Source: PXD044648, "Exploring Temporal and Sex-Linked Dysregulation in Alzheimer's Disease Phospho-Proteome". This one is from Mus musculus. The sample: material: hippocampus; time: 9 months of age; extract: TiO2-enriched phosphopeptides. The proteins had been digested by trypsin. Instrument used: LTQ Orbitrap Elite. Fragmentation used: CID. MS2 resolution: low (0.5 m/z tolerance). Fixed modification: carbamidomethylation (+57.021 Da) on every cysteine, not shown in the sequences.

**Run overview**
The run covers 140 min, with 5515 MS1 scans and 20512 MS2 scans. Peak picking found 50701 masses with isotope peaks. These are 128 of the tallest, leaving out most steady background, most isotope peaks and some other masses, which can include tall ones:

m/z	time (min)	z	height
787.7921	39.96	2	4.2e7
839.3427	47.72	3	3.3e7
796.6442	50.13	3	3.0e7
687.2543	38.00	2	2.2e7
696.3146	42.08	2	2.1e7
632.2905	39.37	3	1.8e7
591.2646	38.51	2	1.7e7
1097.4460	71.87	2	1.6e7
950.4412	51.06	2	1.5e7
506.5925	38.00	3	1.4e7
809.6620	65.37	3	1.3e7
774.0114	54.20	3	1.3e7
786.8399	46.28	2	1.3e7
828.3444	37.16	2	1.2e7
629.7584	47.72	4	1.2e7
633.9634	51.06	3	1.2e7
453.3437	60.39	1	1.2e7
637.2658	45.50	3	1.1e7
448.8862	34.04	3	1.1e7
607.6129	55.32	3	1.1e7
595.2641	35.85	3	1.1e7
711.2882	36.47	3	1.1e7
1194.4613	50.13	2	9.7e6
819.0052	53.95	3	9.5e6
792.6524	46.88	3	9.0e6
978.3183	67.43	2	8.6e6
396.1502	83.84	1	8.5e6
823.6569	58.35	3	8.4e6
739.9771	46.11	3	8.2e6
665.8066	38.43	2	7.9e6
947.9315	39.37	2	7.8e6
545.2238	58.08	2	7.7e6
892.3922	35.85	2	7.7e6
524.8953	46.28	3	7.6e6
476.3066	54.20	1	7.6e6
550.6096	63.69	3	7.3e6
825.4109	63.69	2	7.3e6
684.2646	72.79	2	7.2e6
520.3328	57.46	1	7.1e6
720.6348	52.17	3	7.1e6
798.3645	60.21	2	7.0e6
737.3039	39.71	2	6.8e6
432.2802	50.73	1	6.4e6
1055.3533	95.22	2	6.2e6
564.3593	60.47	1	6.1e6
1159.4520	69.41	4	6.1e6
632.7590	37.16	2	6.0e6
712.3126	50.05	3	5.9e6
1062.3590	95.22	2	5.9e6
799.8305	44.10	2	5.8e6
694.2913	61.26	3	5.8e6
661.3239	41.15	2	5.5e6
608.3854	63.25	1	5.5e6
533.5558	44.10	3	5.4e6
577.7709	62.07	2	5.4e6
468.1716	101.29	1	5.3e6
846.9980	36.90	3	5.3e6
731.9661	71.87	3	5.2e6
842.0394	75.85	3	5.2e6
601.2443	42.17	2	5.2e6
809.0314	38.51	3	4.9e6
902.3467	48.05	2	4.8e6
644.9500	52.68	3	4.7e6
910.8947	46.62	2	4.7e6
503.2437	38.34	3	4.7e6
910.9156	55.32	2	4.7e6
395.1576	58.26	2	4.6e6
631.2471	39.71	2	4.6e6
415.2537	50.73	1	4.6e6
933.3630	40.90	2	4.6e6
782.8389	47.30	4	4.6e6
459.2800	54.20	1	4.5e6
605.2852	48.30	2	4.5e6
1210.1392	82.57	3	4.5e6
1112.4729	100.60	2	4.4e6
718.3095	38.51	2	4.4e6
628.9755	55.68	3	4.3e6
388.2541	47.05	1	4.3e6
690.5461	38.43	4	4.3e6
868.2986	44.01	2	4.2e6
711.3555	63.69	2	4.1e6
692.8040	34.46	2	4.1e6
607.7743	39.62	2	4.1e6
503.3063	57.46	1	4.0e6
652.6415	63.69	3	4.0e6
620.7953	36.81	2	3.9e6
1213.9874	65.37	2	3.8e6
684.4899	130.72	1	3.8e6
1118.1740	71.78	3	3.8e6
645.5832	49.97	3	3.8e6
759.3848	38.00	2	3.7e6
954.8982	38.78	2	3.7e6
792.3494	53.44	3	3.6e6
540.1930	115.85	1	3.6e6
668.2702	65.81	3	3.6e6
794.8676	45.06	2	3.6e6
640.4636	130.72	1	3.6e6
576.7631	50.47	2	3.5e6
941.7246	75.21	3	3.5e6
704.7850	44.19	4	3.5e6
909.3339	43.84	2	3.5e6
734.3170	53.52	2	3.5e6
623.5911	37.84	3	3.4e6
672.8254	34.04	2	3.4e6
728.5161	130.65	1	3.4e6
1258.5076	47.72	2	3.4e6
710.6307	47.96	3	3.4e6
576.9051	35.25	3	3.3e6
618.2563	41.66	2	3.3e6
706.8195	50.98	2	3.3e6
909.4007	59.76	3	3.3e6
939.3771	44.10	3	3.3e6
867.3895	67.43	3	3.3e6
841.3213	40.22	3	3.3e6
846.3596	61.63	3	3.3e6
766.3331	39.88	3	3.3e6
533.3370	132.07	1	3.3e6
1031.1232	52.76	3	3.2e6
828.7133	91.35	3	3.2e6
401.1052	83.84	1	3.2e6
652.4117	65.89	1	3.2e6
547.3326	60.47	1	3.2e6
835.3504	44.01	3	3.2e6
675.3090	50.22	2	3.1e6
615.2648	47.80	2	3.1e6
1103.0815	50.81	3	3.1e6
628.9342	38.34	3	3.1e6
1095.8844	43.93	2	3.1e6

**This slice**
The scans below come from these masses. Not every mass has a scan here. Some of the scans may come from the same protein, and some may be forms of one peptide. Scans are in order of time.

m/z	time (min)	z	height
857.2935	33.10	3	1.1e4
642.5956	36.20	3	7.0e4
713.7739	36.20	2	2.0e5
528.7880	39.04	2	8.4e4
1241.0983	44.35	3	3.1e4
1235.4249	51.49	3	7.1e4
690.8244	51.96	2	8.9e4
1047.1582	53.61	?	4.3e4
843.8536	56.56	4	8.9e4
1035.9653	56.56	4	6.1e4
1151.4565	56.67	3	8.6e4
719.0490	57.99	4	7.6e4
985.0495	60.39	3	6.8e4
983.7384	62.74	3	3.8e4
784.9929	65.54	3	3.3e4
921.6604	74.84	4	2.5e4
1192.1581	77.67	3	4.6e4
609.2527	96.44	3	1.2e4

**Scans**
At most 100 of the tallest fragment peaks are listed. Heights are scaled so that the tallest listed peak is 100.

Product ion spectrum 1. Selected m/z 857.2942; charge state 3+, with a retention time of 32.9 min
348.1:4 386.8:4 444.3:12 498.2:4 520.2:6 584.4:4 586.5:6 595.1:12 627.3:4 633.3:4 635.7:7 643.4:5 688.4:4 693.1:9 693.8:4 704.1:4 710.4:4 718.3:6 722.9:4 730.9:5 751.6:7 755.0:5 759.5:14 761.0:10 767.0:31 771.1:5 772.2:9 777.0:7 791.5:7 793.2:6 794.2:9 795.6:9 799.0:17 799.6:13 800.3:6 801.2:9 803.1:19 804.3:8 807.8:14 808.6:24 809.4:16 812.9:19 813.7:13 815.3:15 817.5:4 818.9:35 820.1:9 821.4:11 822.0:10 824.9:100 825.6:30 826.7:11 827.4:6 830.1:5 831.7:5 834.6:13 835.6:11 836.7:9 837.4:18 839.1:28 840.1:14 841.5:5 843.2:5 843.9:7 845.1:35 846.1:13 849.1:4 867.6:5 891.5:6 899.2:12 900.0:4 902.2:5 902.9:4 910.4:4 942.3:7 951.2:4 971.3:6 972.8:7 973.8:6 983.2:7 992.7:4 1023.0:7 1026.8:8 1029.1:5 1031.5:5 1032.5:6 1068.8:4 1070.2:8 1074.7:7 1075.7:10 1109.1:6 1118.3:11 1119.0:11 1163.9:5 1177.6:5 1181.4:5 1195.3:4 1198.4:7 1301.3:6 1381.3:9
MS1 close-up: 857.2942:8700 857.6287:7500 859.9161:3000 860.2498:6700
Peak identities:
772.2,y6
444.3,y7^2 +N(+0.98)
595.1,y11^2
1031.5,y19^2
1118.3,y21^2 +SS
799.6,y22^3 +C
1195.3,b11
1381.3,b13 +AD
767.0,y22-H3PO4^3
824.9,precursor-H3PO4^3
Assignment: SSCSSCS(+79.97)QSGSADGGSTN(+0.98)GCNHER (likely, 70%)
Protein: Small G protein signaling modulator 1 (Sgsm1, Q8BPQ7), if the peptide is right

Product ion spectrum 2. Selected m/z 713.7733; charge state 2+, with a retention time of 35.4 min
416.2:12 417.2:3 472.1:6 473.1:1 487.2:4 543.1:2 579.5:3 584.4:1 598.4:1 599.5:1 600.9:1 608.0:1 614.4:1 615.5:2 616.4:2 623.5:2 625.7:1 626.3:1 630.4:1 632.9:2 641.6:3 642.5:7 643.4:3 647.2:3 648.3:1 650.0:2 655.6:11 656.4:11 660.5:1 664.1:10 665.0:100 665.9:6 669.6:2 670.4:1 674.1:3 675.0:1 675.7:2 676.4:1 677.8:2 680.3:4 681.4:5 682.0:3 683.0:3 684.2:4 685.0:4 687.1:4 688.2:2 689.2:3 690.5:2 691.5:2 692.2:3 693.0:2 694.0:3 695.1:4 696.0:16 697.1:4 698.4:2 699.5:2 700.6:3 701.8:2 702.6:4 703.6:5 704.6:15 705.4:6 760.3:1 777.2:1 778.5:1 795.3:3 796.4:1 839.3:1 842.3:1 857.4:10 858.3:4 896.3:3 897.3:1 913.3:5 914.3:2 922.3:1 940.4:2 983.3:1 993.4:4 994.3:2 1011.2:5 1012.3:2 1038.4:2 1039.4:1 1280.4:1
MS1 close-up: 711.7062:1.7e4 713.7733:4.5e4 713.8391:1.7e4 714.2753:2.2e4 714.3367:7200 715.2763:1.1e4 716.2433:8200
Peak identities:
416.2,y4
487.2,y5 +A
616.4,y6 +E
857.4,y9 +PGS
1038.4,y10 +T(+79.97)
1011.2,b10
940.4,y10-H3PO4
472.1,b5-H3PO4
842.3,b9-H3PO4
913.3,b10-H3PO4
665.0,precursor-H3PO4^2
704.6,precursor-H2O^2
417.2,y4 13C
473.1,b5-H3PO4 13C
858.3,y9 13C
914.3,b10-H3PO4 13C
1012.3,b10 13C
1039.4,y10 13C
Assignment: SGDET(+79.97)PGSEAPGDK (probable, 95%)
Protein: Heterogeneous nuclear ribonucleoprotein U-like protein 2 (Hnrnpul2, Q00PI9)

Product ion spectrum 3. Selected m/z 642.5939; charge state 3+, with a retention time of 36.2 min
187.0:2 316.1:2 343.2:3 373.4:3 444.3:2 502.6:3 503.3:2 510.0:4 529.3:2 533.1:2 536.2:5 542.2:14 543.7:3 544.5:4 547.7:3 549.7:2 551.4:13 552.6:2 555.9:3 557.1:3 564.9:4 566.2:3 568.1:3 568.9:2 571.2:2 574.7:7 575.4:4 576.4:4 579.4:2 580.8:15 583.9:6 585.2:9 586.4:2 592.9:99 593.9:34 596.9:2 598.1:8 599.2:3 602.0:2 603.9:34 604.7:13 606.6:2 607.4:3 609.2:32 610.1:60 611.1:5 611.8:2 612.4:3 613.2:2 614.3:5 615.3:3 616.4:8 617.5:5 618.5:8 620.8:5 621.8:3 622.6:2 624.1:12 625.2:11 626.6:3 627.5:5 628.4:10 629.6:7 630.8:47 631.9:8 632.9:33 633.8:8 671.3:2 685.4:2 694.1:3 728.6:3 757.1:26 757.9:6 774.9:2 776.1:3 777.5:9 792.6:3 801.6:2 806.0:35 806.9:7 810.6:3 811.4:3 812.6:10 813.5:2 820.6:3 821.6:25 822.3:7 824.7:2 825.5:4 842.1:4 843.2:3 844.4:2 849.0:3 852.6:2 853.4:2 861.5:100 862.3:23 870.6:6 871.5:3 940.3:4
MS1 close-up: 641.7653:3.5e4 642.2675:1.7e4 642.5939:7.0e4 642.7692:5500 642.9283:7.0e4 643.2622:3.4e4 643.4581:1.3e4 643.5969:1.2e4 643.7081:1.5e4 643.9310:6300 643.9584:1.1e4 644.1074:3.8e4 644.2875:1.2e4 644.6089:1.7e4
Peak identities:
777.5,y13^2
806.0,y14^2 +G
580.8,y15^3 +E
316.1,b3 +GEE
757.1,y14-H3PO4^2
821.6,y15-H3PO4^2
861.5,y15-H2O^2
571.2,b6-H3PO4
610.1,precursor-H3PO4^3
Assignment: GEEGS(+79.97)EEEETENGPKPK (probable, 85%) or GEEGSEEEET(+79.97)ENGPKPK (unlikely, 10%)
Protein: RNA polymerase-associated protein CTR9 homolog (Ctr9, Q62018)

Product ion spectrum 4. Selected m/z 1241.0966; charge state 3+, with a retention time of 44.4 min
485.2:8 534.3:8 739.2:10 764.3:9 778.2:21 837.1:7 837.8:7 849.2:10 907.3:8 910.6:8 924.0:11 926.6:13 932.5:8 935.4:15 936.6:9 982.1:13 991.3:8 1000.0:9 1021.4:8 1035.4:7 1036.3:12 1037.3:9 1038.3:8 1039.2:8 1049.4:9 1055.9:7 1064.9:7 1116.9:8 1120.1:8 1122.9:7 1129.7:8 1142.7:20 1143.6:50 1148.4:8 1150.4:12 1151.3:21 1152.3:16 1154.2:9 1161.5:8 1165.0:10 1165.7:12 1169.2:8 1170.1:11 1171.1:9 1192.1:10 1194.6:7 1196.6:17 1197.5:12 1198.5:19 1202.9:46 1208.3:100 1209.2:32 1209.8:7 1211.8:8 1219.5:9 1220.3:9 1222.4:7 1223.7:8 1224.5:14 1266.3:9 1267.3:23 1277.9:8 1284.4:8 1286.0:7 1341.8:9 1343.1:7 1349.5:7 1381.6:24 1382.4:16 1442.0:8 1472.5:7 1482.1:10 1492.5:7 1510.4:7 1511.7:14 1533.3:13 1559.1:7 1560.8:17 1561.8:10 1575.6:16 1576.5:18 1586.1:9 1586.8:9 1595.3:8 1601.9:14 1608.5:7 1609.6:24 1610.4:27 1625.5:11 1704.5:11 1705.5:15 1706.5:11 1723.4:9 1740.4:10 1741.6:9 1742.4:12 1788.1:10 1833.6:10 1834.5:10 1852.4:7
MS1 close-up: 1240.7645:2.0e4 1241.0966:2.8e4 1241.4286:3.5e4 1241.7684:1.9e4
Peak identities:
534.3,y4
778.2,y6 +DE
907.3,y7 +E
1036.3,y8 +E
1151.3,y9 +D
1266.3,y10 +D
1381.6,y11 +D
1510.4,y12 +E
1625.5,y13 +D
1740.4,y14 +D
935.4,y15^2 +E
1000.0,y16^2 +E
1341.8,y21^2
1492.5,y12-H2O
1608.5,y13-NH3
1852.4,y15-NH3
1021.4,b9-H2O
1150.4,b10-H2O
1575.6,b13-H2O
1576.5,b13-NH3
1704.5,b14-H2O
1705.5,b14-NH3
1833.6,b15-H2O
1161.5,b19-H2O^2
1560.8,y25^2 or y26-H3PO4^2
1609.6,y26^2 or b27-H3PO4^2
1723.4,y14-NH3 or b28^2
1208.3,precursor-H3PO4^3
1037.3,y8 13C
1152.3,y9 13C
1382.4,y11 13C
1706.5,b14-NH3 13C
1741.6,y14 13C
1834.5,b15-H2O 13C
Assignment: EPEM(+15.99)PGPREES(+79.97)EEEEEDDEDDDEEDEEEEK selected as M+1 (confident, 99%)
Protein: Protein DEK (Dek, Q7TNV0)

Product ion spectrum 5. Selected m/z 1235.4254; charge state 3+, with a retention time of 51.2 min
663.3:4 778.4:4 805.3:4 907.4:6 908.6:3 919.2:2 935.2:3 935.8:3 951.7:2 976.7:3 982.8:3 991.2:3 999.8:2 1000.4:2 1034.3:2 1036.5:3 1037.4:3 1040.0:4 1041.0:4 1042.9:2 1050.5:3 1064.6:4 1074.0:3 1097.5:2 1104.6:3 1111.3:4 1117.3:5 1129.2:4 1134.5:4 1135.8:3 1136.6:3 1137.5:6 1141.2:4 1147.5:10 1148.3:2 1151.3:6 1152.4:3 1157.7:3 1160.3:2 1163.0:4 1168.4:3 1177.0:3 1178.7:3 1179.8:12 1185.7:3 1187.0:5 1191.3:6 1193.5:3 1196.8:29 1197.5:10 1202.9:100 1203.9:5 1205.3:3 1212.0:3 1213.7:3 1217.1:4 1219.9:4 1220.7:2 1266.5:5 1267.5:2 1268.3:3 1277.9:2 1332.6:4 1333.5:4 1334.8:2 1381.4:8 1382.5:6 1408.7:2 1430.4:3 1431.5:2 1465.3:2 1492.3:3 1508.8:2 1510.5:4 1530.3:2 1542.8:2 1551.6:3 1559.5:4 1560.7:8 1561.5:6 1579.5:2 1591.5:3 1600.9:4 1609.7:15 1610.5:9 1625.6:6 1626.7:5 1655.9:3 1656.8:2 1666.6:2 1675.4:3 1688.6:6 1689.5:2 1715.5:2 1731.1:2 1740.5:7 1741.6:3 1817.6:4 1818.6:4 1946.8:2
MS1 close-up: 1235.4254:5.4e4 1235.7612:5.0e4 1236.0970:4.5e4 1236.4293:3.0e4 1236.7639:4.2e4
Peak identities:
663.3,y5
778.4,y6 +D
907.4,y7 +E
1151.3,y9 +DE
1266.5,y10 +D
1381.4,y11 +D
1510.5,y12 +E
1625.6,y13 +D
1740.5,y14 +D
999.8,y16^2 +EE
1193.5,y19^2 +EEE
1609.7,y26^2
1219.9,b20^2
1688.6,b14-H2O
1560.7,y26-H3PO4^2 or b13-NH3
1202.9,precursor-H3PO4^3
1267.5,y10 13C
1382.5,y11 13C
1626.7,y13 13C
1689.5,b14-H2O 13C
1741.6,y14 13C
Assignment: EPEMPGPREES(+79.97)EEEEEDDEDDDEEDEEEEK (confident, 99%)
Protein: Protein DEK (Dek, Q7TNV0)

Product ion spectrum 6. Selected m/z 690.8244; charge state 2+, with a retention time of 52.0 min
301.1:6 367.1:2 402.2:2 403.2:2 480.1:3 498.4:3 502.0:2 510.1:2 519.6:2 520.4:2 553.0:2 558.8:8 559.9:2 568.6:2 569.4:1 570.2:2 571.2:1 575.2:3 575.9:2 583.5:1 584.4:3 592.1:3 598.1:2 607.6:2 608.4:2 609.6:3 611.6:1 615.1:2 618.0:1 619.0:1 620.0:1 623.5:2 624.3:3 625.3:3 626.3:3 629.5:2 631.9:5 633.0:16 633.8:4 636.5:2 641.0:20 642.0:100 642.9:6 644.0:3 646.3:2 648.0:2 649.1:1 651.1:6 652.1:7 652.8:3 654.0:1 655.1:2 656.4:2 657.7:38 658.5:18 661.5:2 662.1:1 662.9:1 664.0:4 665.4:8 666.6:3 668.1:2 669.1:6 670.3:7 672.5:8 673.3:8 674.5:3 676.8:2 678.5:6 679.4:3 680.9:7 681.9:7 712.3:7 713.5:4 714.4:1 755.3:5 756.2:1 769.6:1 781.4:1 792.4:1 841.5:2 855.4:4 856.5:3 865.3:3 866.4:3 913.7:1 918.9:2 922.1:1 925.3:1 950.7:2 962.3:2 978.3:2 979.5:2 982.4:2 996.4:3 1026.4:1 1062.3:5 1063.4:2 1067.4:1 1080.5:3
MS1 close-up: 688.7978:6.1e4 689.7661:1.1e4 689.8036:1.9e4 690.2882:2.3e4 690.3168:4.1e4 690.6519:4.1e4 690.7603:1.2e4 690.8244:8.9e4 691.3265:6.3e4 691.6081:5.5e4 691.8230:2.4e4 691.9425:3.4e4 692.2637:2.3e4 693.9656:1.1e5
Peak identities:
402.2,y4
755.3,y7 +GS(+79.97)E
996.4,y9 +LQ
498.4,b5
1080.5,b10
865.3,y8-H2O
866.4,y8-NH3
367.1,b4-H2O
665.4,b7-H2O
982.4,b10-H3PO4
642.0,precursor-H3PO4^2
666.6,b7-H2O 13C
756.2,y7 13C
Assignment: ELAALQGS(+79.97)ETPGK (probable, 95%)
Protein: Muscarinic acetylcholine receptor M1 (Chrm1, P12657)

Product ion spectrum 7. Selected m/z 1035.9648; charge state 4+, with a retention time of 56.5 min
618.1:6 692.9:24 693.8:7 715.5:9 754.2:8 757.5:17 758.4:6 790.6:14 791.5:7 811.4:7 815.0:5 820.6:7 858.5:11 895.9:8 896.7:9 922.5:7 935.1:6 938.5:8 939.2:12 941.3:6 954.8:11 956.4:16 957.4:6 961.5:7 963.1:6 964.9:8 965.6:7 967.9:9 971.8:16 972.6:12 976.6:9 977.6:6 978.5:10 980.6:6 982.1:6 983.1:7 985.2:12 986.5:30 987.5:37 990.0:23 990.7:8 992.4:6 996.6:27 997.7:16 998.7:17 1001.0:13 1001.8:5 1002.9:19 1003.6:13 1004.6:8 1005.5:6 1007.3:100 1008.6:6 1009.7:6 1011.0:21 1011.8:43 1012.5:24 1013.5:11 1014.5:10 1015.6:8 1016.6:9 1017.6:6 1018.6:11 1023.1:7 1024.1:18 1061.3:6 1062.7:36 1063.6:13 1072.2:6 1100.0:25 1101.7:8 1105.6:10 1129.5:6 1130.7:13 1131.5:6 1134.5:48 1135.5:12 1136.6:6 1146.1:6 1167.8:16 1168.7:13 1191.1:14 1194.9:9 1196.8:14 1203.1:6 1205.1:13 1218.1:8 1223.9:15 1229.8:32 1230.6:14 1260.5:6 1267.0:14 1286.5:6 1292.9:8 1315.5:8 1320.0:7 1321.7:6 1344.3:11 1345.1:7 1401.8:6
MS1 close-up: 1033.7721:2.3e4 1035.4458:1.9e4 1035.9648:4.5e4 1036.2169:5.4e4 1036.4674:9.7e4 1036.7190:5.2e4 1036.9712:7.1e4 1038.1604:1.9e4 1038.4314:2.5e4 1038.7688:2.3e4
Peak identities:
692.9,y13^2
757.5,y14^2 +E
1130.7,y20^2
1194.9,y21^2 +E
1344.3,y25^2
1401.8,y26^2 +D
1062.7,y30^3
1134.5,y32^3 +SQ
1229.8,y35^3 +GQT
956.4,b10
1146.1,y21-H3PO4^2
938.5,b10-H2O
1321.7,b14-H2O
996.6,y18^2 or b11-NH3
1011.8,precursor-H3PO4^4
957.4,b10 13C
Assignment: LAAAQGQTSQGPTQDGGALETS(+79.97)PHEDEPRGDEPDVASVSR (probable, 85%) or LAAAQGQTSQGPTQDGGALET(+79.97)SPHEDEPRGDEPDVASVSR (unlikely, 15%)
Protein: Elongation factor-like GTPase 1 (Efl1, Q8C0D5)

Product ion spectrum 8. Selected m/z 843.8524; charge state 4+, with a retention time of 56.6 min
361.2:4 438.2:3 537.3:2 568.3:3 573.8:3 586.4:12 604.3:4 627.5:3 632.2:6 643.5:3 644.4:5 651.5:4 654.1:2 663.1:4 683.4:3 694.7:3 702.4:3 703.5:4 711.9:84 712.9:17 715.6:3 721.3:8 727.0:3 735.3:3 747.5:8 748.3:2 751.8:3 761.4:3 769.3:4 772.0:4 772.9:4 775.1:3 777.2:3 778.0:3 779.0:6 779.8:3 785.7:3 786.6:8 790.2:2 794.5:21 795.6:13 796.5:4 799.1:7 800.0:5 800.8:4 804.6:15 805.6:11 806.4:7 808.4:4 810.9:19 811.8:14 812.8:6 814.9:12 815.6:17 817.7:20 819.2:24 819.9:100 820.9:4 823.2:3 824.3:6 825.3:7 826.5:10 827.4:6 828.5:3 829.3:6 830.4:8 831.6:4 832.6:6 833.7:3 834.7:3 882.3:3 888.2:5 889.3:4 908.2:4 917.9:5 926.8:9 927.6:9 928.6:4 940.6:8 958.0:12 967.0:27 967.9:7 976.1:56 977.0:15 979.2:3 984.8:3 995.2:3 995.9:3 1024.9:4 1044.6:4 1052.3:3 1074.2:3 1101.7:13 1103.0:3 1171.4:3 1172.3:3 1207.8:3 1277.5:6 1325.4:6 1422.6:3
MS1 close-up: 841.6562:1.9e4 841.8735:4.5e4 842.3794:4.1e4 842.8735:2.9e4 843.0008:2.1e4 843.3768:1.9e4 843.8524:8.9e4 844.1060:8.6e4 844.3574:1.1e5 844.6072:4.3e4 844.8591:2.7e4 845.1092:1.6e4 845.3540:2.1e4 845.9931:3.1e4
Peak identities:
438.2,y4
721.3,y7 +PDA
1171.4,y11
586.4,y11^2
1422.6,y14 +PPG
711.9,y14^2
632.2,b6
976.1,b20^2
1101.7,b23^2 +PPG
926.8,b20-H3PO4^2
967.0,b20-H2O^2
1277.5,b27-H3PO4^2
819.9,precursor-H3PO4^4
Assignment: SSTEARPGTSTAGT(+79.97)PDGPEAPPGPDAS(+79.97)PDASFGK (likely, 65%) or SSTEARPGTS(+79.97)TAGTPDGPEAPPGPDAS(+79.97)PDASFGK (unlikely, 10%) or SSTEARPGTST(+79.97)AGTPDGPEAPPGPDAS(+79.97)PDASFGK (unlikely, 5%) or SSTEARPGT(+79.97)STAGTPDGPEAPPGPDAS(+79.97)PDASFGK (unlikely, 5%)
Protein: Membrane-associated phosphatidylinositol transfer protein 1 (Pitpnm1, O35954)

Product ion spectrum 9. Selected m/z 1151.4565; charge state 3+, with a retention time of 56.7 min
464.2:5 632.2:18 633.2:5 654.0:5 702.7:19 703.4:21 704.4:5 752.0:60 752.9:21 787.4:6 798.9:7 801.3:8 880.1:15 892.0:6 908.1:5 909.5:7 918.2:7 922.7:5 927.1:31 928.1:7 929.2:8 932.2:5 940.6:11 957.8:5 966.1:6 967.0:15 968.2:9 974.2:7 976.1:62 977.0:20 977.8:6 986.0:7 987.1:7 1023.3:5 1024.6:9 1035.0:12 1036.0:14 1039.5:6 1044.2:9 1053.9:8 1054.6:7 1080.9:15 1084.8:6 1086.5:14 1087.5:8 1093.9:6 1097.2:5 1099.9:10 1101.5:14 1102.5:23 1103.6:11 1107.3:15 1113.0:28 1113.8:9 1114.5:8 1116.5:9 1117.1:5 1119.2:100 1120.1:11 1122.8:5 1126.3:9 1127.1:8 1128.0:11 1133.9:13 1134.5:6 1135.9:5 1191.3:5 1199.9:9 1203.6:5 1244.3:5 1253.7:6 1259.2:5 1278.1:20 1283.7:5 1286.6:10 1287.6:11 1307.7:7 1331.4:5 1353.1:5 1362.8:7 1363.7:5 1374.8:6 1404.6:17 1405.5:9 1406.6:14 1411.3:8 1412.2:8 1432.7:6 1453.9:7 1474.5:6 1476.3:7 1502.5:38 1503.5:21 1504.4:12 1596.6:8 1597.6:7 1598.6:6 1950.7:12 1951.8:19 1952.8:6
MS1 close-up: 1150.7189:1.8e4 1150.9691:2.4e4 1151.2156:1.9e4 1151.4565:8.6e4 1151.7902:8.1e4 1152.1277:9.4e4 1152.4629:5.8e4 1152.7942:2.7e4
Peak identities:
801.3,y7
1039.5,y9 +AS(+79.97)
1502.5,y14
752.0,y14^2
787.4,y15^2 +A
929.2,y18^2 +GPE
1035.0,y20^2 +PD
1283.7,y25^2
1411.3,y28^2 +PGT
632.2,b6
1203.6,b13
1596.6,b16 +T(+79.97)PD
798.9,b16^2
940.6,b19^2 +GPE
1950.7,b20 +A
976.1,b20^2
1024.6,b21^2 +P
1432.7,b29^2
1307.7,y13-H3PO4
1404.6,y14-H3PO4
880.1,y18-H3PO4^2
986.0,y20-H3PO4^2
1286.6,b14-H3PO4
927.1,b20-H3PO4^2
967.0,b20-H2O^2
703.4,y7-H3PO4 or y13^2
1101.5,b23^2 or b24-H3PO4^2
1116.5,y21-H2O^2 or y33-H2O^3
1119.2,precursor-H3PO4^3
633.2,b6 13C
1503.5,y14 13C
1597.6,b16 13C
Assignment: SSTEARPGTSTAGT(+79.97)PDGPEAPPGPDAS(+79.97)PDAS(+79.97)FGK (unlikely, 35%) or SSTEARPGTS(+79.97)TAGTPDGPEAPPGPDAS(+79.97)PDAS(+79.97)FGK (unlikely, 20%) or SSTEARPGT(+79.97)STAGTPDGPEAPPGPDAS(+79.97)PDAS(+79.97)FGK (unlikely, 10%) or SS(+79.97)TEARPGTSTAGTPDGPEAPPGPDAS(+79.97)PDAS(+79.97)FGK (unlikely, 10%)
Protein: Membrane-associated phosphatidylinositol transfer protein 1 (Pitpnm1, O35954), if the peptide is right

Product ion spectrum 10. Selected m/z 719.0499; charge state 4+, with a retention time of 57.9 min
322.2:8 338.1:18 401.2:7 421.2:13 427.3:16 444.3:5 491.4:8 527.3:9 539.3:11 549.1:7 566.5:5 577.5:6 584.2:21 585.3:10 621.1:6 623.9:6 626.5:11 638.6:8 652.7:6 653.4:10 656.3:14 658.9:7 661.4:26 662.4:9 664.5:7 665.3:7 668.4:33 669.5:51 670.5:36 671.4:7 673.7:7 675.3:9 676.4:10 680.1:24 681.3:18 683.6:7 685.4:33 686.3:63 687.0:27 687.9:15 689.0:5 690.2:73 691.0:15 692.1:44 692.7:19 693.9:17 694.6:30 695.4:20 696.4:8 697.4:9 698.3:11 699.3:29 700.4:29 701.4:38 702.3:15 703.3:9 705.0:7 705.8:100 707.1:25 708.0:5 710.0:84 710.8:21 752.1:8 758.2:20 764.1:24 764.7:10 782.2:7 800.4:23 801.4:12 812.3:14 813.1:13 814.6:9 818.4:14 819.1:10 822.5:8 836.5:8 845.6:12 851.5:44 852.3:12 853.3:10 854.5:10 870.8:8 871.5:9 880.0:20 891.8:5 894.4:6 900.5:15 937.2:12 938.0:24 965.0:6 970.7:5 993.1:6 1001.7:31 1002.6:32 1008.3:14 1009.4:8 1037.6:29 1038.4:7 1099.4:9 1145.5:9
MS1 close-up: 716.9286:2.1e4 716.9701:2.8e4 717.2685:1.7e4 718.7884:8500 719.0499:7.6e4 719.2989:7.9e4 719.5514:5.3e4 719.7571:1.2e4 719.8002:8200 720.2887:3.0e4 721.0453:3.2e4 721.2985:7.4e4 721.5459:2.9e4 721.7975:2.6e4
Peak identities:
322.2,y2 +FR
421.2,y3 +V
584.2,y4 +Y
699.3,y5 +D
800.4,y6 +T
871.5,y7 +A
822.5,b15^2
937.2,b17^2 +DD
1001.7,b18^2 +E
668.4,b18^3
1037.6,b19^2 +A
692.1,b19^3
1145.5,b21^2 +TD
851.5,b23^3 +YV
880.0,b16^2 or y15-H2O^2
694.6,precursor-H3PO4^4
585.3,y4 13C
801.4,y6 13C
Assignment: RSPQGSSES(+79.97)TSSDKEDDEATDYVFR (possible, 45%) or RS(+79.97)PQGSSESTSSDKEDDEATDYVFR (unlikely, 15%) or RSPQGSSEST(+79.97)SSDKEDDEATDYVFR (unlikely, 10%) or RSPQGSSESTS(+79.97)SDKEDDEATDYVFR (unlikely, 10%)
Protein: Small G protein signaling modulator 1 (Sgsm1, Q8BPQ7), if the peptide is right

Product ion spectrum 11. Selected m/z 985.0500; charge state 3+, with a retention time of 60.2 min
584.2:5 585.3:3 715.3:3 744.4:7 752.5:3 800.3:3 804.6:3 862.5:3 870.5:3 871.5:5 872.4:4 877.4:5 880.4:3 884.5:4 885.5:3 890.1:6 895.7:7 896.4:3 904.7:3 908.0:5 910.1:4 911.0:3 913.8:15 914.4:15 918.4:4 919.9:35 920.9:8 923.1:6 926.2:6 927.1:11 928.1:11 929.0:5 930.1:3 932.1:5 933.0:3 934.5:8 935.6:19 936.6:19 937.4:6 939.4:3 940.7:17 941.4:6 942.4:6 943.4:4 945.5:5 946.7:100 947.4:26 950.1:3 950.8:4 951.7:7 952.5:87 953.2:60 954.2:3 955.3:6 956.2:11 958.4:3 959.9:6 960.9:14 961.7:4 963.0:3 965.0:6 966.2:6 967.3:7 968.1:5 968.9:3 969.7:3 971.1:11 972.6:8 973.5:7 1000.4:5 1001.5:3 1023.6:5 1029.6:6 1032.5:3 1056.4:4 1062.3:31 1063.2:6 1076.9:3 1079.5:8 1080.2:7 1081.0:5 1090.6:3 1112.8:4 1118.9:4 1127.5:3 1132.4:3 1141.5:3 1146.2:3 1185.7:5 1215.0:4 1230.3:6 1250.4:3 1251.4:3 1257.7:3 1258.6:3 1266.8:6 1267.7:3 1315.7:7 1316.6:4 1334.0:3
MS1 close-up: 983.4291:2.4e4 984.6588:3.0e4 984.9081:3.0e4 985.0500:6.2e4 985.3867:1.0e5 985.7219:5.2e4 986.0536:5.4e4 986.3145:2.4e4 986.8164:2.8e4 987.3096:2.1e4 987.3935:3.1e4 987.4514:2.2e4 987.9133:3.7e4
Peak identities:
800.3,y6
1000.4,y8 +EA
919.9,b16^2
927.1,b24^3 or y24-H2O^3
952.5,precursor-H3PO4^3
1001.5,y8 13C
Assignment: RS(+79.97)PQGSSES(+79.97)TSSDKEDDEATDYVFR (unlikely, 15%) or RS(+79.97)PQGSSESTSS(+79.97)DKEDDEATDYVFR (unlikely, 10%) or RS(+79.97)PQGS(+79.97)SESTSSDKEDDEATDYVFR (unlikely, 10%) or RS(+79.97)PQGSS(+79.97)ESTSSDKEDDEATDYVFR (unlikely, 5%)
Protein: Small G protein signaling modulator 1 (Sgsm1, Q8BPQ7), if the peptide is right

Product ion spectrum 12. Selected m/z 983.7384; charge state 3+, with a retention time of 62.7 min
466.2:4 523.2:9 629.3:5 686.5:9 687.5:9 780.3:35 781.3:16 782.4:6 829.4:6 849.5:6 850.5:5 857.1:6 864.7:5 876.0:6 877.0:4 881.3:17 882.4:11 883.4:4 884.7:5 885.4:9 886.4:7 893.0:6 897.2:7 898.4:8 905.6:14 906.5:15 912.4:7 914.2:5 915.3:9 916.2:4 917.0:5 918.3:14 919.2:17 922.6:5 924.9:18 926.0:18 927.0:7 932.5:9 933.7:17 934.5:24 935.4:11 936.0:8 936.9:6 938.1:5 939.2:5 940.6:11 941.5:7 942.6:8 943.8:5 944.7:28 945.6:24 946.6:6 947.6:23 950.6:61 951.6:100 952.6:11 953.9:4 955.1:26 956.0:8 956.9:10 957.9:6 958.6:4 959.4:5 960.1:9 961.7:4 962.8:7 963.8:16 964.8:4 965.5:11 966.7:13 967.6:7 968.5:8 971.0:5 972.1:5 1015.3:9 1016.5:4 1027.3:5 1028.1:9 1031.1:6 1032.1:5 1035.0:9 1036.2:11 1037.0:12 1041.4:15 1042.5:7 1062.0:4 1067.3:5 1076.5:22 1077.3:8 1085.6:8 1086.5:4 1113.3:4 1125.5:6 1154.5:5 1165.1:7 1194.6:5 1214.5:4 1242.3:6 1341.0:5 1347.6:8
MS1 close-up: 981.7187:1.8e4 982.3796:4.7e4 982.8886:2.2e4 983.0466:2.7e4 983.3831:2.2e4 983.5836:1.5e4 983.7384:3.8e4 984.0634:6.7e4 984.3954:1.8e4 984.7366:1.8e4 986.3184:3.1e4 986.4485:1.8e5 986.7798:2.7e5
Peak identities:
466.2,y4
523.2,y5 +G
780.3,y7 +PC
881.3,y8 +T
1041.4,y9 +C
1154.5,y10 +L
1347.6,y23^2
629.3,b5
829.4,b7 +AE
1015.3,b9 +GE
898.4,b15^2
955.1,b16^2 +L
1035.0,b17^2 +C
1085.6,b18^2 +T
849.5,b15-H3PO4^2
1165.1,b20-H3PO4^2
1076.5,y19-H3PO4^2 or b18-H2O^2
951.6,precursor-H3PO4^3
781.3,y7 13C
882.4,y8 13C
1016.5,b9 13C
1042.5,y9 13C
Assignment: VRPYIAEGES(+79.97)DTDS(+79.97)DLCTPCGPPPR (possible, 40%) or VRPYIAEGESDT(+79.97)DS(+79.97)DLCTPCGPPPR (unlikely, 25%) or VRPYIAEGES(+79.97)DT(+79.97)DSDLCTPCGPPPR (unlikely, 20%)
Protein: Isoform 12 of Potassium voltage-gated channel subfamily KQT member 2 (Kcnq2, Q9Z351-12) (or a close relative)

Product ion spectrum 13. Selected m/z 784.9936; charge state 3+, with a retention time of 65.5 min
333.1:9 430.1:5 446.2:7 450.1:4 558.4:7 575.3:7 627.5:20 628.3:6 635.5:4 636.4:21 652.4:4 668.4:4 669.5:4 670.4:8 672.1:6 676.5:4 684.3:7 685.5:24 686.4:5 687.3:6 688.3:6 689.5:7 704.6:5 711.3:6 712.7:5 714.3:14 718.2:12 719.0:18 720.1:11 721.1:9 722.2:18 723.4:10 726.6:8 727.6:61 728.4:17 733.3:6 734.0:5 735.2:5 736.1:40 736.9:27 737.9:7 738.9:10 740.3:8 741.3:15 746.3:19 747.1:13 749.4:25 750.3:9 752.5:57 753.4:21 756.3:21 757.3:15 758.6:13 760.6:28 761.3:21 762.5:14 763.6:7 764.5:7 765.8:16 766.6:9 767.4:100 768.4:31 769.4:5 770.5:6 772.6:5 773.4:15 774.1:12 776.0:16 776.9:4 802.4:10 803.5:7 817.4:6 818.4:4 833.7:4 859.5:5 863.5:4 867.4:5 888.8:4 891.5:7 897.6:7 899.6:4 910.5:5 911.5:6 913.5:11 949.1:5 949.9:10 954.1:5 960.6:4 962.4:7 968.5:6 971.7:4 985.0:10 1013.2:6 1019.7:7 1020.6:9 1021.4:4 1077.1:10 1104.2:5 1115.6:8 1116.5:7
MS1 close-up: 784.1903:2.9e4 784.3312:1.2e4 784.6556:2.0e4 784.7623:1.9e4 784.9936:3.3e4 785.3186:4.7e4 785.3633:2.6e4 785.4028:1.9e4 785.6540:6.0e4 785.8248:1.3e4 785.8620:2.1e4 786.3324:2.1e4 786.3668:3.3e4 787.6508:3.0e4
Peak identities: nothing assigned
Assignment: no reliable match

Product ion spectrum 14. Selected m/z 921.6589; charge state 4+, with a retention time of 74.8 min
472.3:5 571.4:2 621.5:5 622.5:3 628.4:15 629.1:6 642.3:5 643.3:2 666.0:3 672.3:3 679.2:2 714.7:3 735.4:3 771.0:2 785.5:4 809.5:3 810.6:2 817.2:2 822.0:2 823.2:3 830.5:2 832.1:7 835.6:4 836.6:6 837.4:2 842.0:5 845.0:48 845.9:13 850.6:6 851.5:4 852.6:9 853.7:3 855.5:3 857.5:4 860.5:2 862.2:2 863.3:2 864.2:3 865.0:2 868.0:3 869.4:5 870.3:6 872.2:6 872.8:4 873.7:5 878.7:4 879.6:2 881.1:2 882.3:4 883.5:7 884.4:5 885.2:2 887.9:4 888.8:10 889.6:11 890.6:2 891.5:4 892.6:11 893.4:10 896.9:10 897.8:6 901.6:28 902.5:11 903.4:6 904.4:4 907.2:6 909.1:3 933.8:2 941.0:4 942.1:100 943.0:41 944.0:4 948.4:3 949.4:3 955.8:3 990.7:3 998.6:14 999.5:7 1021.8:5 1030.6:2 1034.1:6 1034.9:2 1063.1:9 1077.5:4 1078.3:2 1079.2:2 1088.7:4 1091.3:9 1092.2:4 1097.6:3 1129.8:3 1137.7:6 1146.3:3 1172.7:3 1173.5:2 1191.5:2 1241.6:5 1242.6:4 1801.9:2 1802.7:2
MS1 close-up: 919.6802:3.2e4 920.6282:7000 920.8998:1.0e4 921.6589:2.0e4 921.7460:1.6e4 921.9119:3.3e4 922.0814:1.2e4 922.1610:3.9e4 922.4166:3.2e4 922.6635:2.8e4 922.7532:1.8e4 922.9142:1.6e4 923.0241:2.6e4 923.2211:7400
Peak identities:
860.5,y8
1030.6,y10 +GL
1241.6,y13 +PGG
942.1,y19^2
628.4,y19^3
998.6,y20^2 +L
1034.1,y21^2 +A
1091.3,y22^2 +N
948.4,b8
1077.5,b9 +E
1191.5,b11 +GG
1801.9,b17
852.6,b17-H3PO4^2
845.0,b16^2 or y26-H2O^3
1078.3,b9 13C
1242.6,y13 13C
1802.7,b17 13C
Assignment: MEPPS(+79.97)PTQEGGPSQNALPSTQLDPGGGLMAHEGGMK (probable, 85%) or MEPPSPT(+79.97)QEGGPSQNALPSTQLDPGGGLMAHEGGMK (unlikely, 5%)
Protein: Voltage-dependent P/Q-type calcium channel subunit alpha-1A (Cacna1a, P97445)

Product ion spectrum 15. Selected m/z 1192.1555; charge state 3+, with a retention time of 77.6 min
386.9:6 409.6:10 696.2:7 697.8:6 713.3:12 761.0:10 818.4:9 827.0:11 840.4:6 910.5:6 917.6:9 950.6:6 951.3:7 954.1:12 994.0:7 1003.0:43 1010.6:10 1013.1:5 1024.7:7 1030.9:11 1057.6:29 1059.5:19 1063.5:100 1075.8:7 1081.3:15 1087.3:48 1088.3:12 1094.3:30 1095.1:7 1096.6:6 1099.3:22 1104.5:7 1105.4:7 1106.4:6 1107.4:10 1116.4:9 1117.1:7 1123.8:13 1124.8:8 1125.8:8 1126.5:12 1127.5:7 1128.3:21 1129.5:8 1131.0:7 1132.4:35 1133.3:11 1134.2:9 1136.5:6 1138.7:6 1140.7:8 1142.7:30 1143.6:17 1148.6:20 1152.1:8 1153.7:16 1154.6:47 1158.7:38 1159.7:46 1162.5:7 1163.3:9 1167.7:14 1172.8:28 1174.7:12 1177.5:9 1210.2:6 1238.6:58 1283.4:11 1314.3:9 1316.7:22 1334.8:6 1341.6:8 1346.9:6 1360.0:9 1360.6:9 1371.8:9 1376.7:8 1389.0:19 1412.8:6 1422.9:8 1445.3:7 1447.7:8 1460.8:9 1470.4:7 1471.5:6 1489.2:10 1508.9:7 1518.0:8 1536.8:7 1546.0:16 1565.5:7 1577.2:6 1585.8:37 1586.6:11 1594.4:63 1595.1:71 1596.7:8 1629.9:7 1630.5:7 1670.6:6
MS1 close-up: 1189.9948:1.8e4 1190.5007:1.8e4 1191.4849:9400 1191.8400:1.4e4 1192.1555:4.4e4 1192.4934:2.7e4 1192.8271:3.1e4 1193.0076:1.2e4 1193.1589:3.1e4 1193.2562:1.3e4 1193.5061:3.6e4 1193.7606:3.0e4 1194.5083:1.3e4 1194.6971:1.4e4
Peak identities:
818.4,y7
409.6,y7^2
917.6,y8 +V
761.0,y13^2
1003.0,y17^2
1059.5,y18^2 +L
1238.6,y21^2 +NPF
1316.7,y23^2 +GV
1360.0,y24^2 +S
1389.0,y25^2 +G
1460.8,y27^2 +GS
1489.2,y28^2 +G
1518.0,y29^2 +G
1595.1,y31^2 +PG
1063.5,y31^3
1630.5,y32^2 +A
1087.3,y32^3
1131.0,y33^3 +M
1154.6,y34^3 +A
910.5,y16-H3PO4^2
954.1,y17-H3PO4^2
1010.6,y18-H3PO4^2
1585.8,y31-H2O^2
1158.7,b25-H3PO4^2
1132.4,y20-H3PO4^2 or y19^2
1546.0,y30^2 or y31-H3PO4^2
1159.7,precursor-H3PO4^3
Assignment: (+42.01)-AAMAPGGGGSGSGVNPFLSDS(+79.97)DEDDDEVAATEDRR (possible, 50%) or (+42.01)-AAMAPGGGGSGSGVNPFLS(+79.97)DSDEDDDEVAATEDRR (possible, 50%)
Protein: RAB11-binding protein RELCH (Relch, Q148V7)

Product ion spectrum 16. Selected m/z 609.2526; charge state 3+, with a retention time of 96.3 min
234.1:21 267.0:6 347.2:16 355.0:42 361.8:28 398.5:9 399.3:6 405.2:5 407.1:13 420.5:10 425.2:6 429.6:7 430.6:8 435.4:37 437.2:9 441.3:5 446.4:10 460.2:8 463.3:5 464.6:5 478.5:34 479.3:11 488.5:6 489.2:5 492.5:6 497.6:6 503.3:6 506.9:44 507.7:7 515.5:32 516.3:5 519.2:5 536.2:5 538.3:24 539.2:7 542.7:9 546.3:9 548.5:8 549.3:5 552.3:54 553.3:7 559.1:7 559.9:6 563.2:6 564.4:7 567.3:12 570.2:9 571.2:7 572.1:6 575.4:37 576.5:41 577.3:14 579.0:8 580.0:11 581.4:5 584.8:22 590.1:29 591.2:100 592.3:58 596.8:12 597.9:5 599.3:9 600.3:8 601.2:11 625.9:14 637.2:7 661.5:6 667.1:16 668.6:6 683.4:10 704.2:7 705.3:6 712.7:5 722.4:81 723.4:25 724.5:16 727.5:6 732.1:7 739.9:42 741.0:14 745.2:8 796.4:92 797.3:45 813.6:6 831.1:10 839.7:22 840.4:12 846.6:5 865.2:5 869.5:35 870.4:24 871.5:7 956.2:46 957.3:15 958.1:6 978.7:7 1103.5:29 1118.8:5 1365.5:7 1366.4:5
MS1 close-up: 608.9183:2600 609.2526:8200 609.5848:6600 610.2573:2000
Peak identities:
234.1,y2 +SK
722.4,y6
361.8,y6^2
869.5,y7 +F
435.4,y7^2
956.2,y8 +S
840.4,b13^2
704.2,y6-H2O
575.4,y10-H3PO4^2
405.2,b3-H2O
430.6,b7-H3PO4^2
712.7,b11-H3PO4^2
576.5,precursor-H3PO4^3
723.4,y6 13C
957.3,y8 13C
Assignment: LT(+79.97)KRMCSFYS(+79.97)SASK (unlikely, 35%) or LT(+79.97)KRMCSFY(+79.97)SSASK (unlikely, 35%) or LT(+79.97)KRMCSFYSS(+79.97)ASK (unlikely, 25%)
Protein: Tudor domain-containing protein 6 (Tdrd6, P61407)

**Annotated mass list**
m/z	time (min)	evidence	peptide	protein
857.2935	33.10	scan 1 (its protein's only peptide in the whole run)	SSCSSCS(+79.97)QSGSADGGSTN(+0.98)GCNHER (uncertain)	Sgsm1, if the peptide is right (rests on one peptide)
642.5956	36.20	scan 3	GEEGS(+79.97)EEEETENGPKPK (site uncertain)	Ctr9
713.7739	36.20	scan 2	SGDET(+79.97)PGSEAPGDK	Hnrnpul2
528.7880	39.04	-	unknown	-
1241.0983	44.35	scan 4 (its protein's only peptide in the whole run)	EPEM(+15.99)PGPREES(+79.97)EEEEEDDEDDDEEDEEEEK selected as M+1	Dek (rests on one peptide)
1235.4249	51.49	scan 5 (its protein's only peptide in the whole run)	EPEMPGPREES(+79.97)EEEEEDDEDDDEEDEEEEK	Dek (rests on one peptide)
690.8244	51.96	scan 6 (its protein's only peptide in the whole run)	ELAALQGS(+79.97)ETPGK	Chrm1 (rests on one peptide)
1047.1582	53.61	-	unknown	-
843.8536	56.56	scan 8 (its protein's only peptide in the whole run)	SSTEARPGTSTAGT(+79.97)PDGPEAPPGPDAS(+79.97)PDASFGK (site uncertain)	Pitpnm1 (rests on one peptide)
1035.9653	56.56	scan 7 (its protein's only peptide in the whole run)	LAAAQGQTSQGPTQDGGALETS(+79.97)PHEDEPRGDEPDVASVSR (site uncertain)	Efl1 (rests on one peptide)
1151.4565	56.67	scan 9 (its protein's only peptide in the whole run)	SSTEARPGTSTAGT(+79.97)PDGPEAPPGPDAS(+79.97)PDAS(+79.97)FGK (only a guess)	Pitpnm1, if the peptide is right (rests on one peptide)
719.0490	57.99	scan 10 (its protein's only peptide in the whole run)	RSPQGSSES(+79.97)TSSDKEDDEATDYVFR (only a guess)	Sgsm1, if the peptide is right (rests on one peptide)
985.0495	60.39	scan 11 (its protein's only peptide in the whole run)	RS(+79.97)PQGSSES(+79.97)TSSDKEDDEATDYVFR (only a guess)	Sgsm1, if the peptide is right (rests on one peptide)
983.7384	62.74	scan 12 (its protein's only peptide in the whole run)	VRPYIAEGES(+79.97)DTDS(+79.97)DLCTPCGPPPR (site uncertain)	Kcnq2 (or a close relative) (rests on one peptide)
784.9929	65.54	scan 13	unknown	-
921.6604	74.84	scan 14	MEPPS(+79.97)PTQEGGPSQNALPSTQLDPGGGLMAHEGGMK (site uncertain)	Cacna1a
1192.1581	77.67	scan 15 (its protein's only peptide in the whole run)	(+42.01)-AAMAPGGGGSGSGVNPFLSDS(+79.97)DEDDDEVAATEDRR (site uncertain)	Relch (rests on one peptide)
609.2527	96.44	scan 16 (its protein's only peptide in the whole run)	LT(+79.97)KRMCSFYS(+79.97)SASK (site uncertain)	Tdrd6 (rests on one peptide)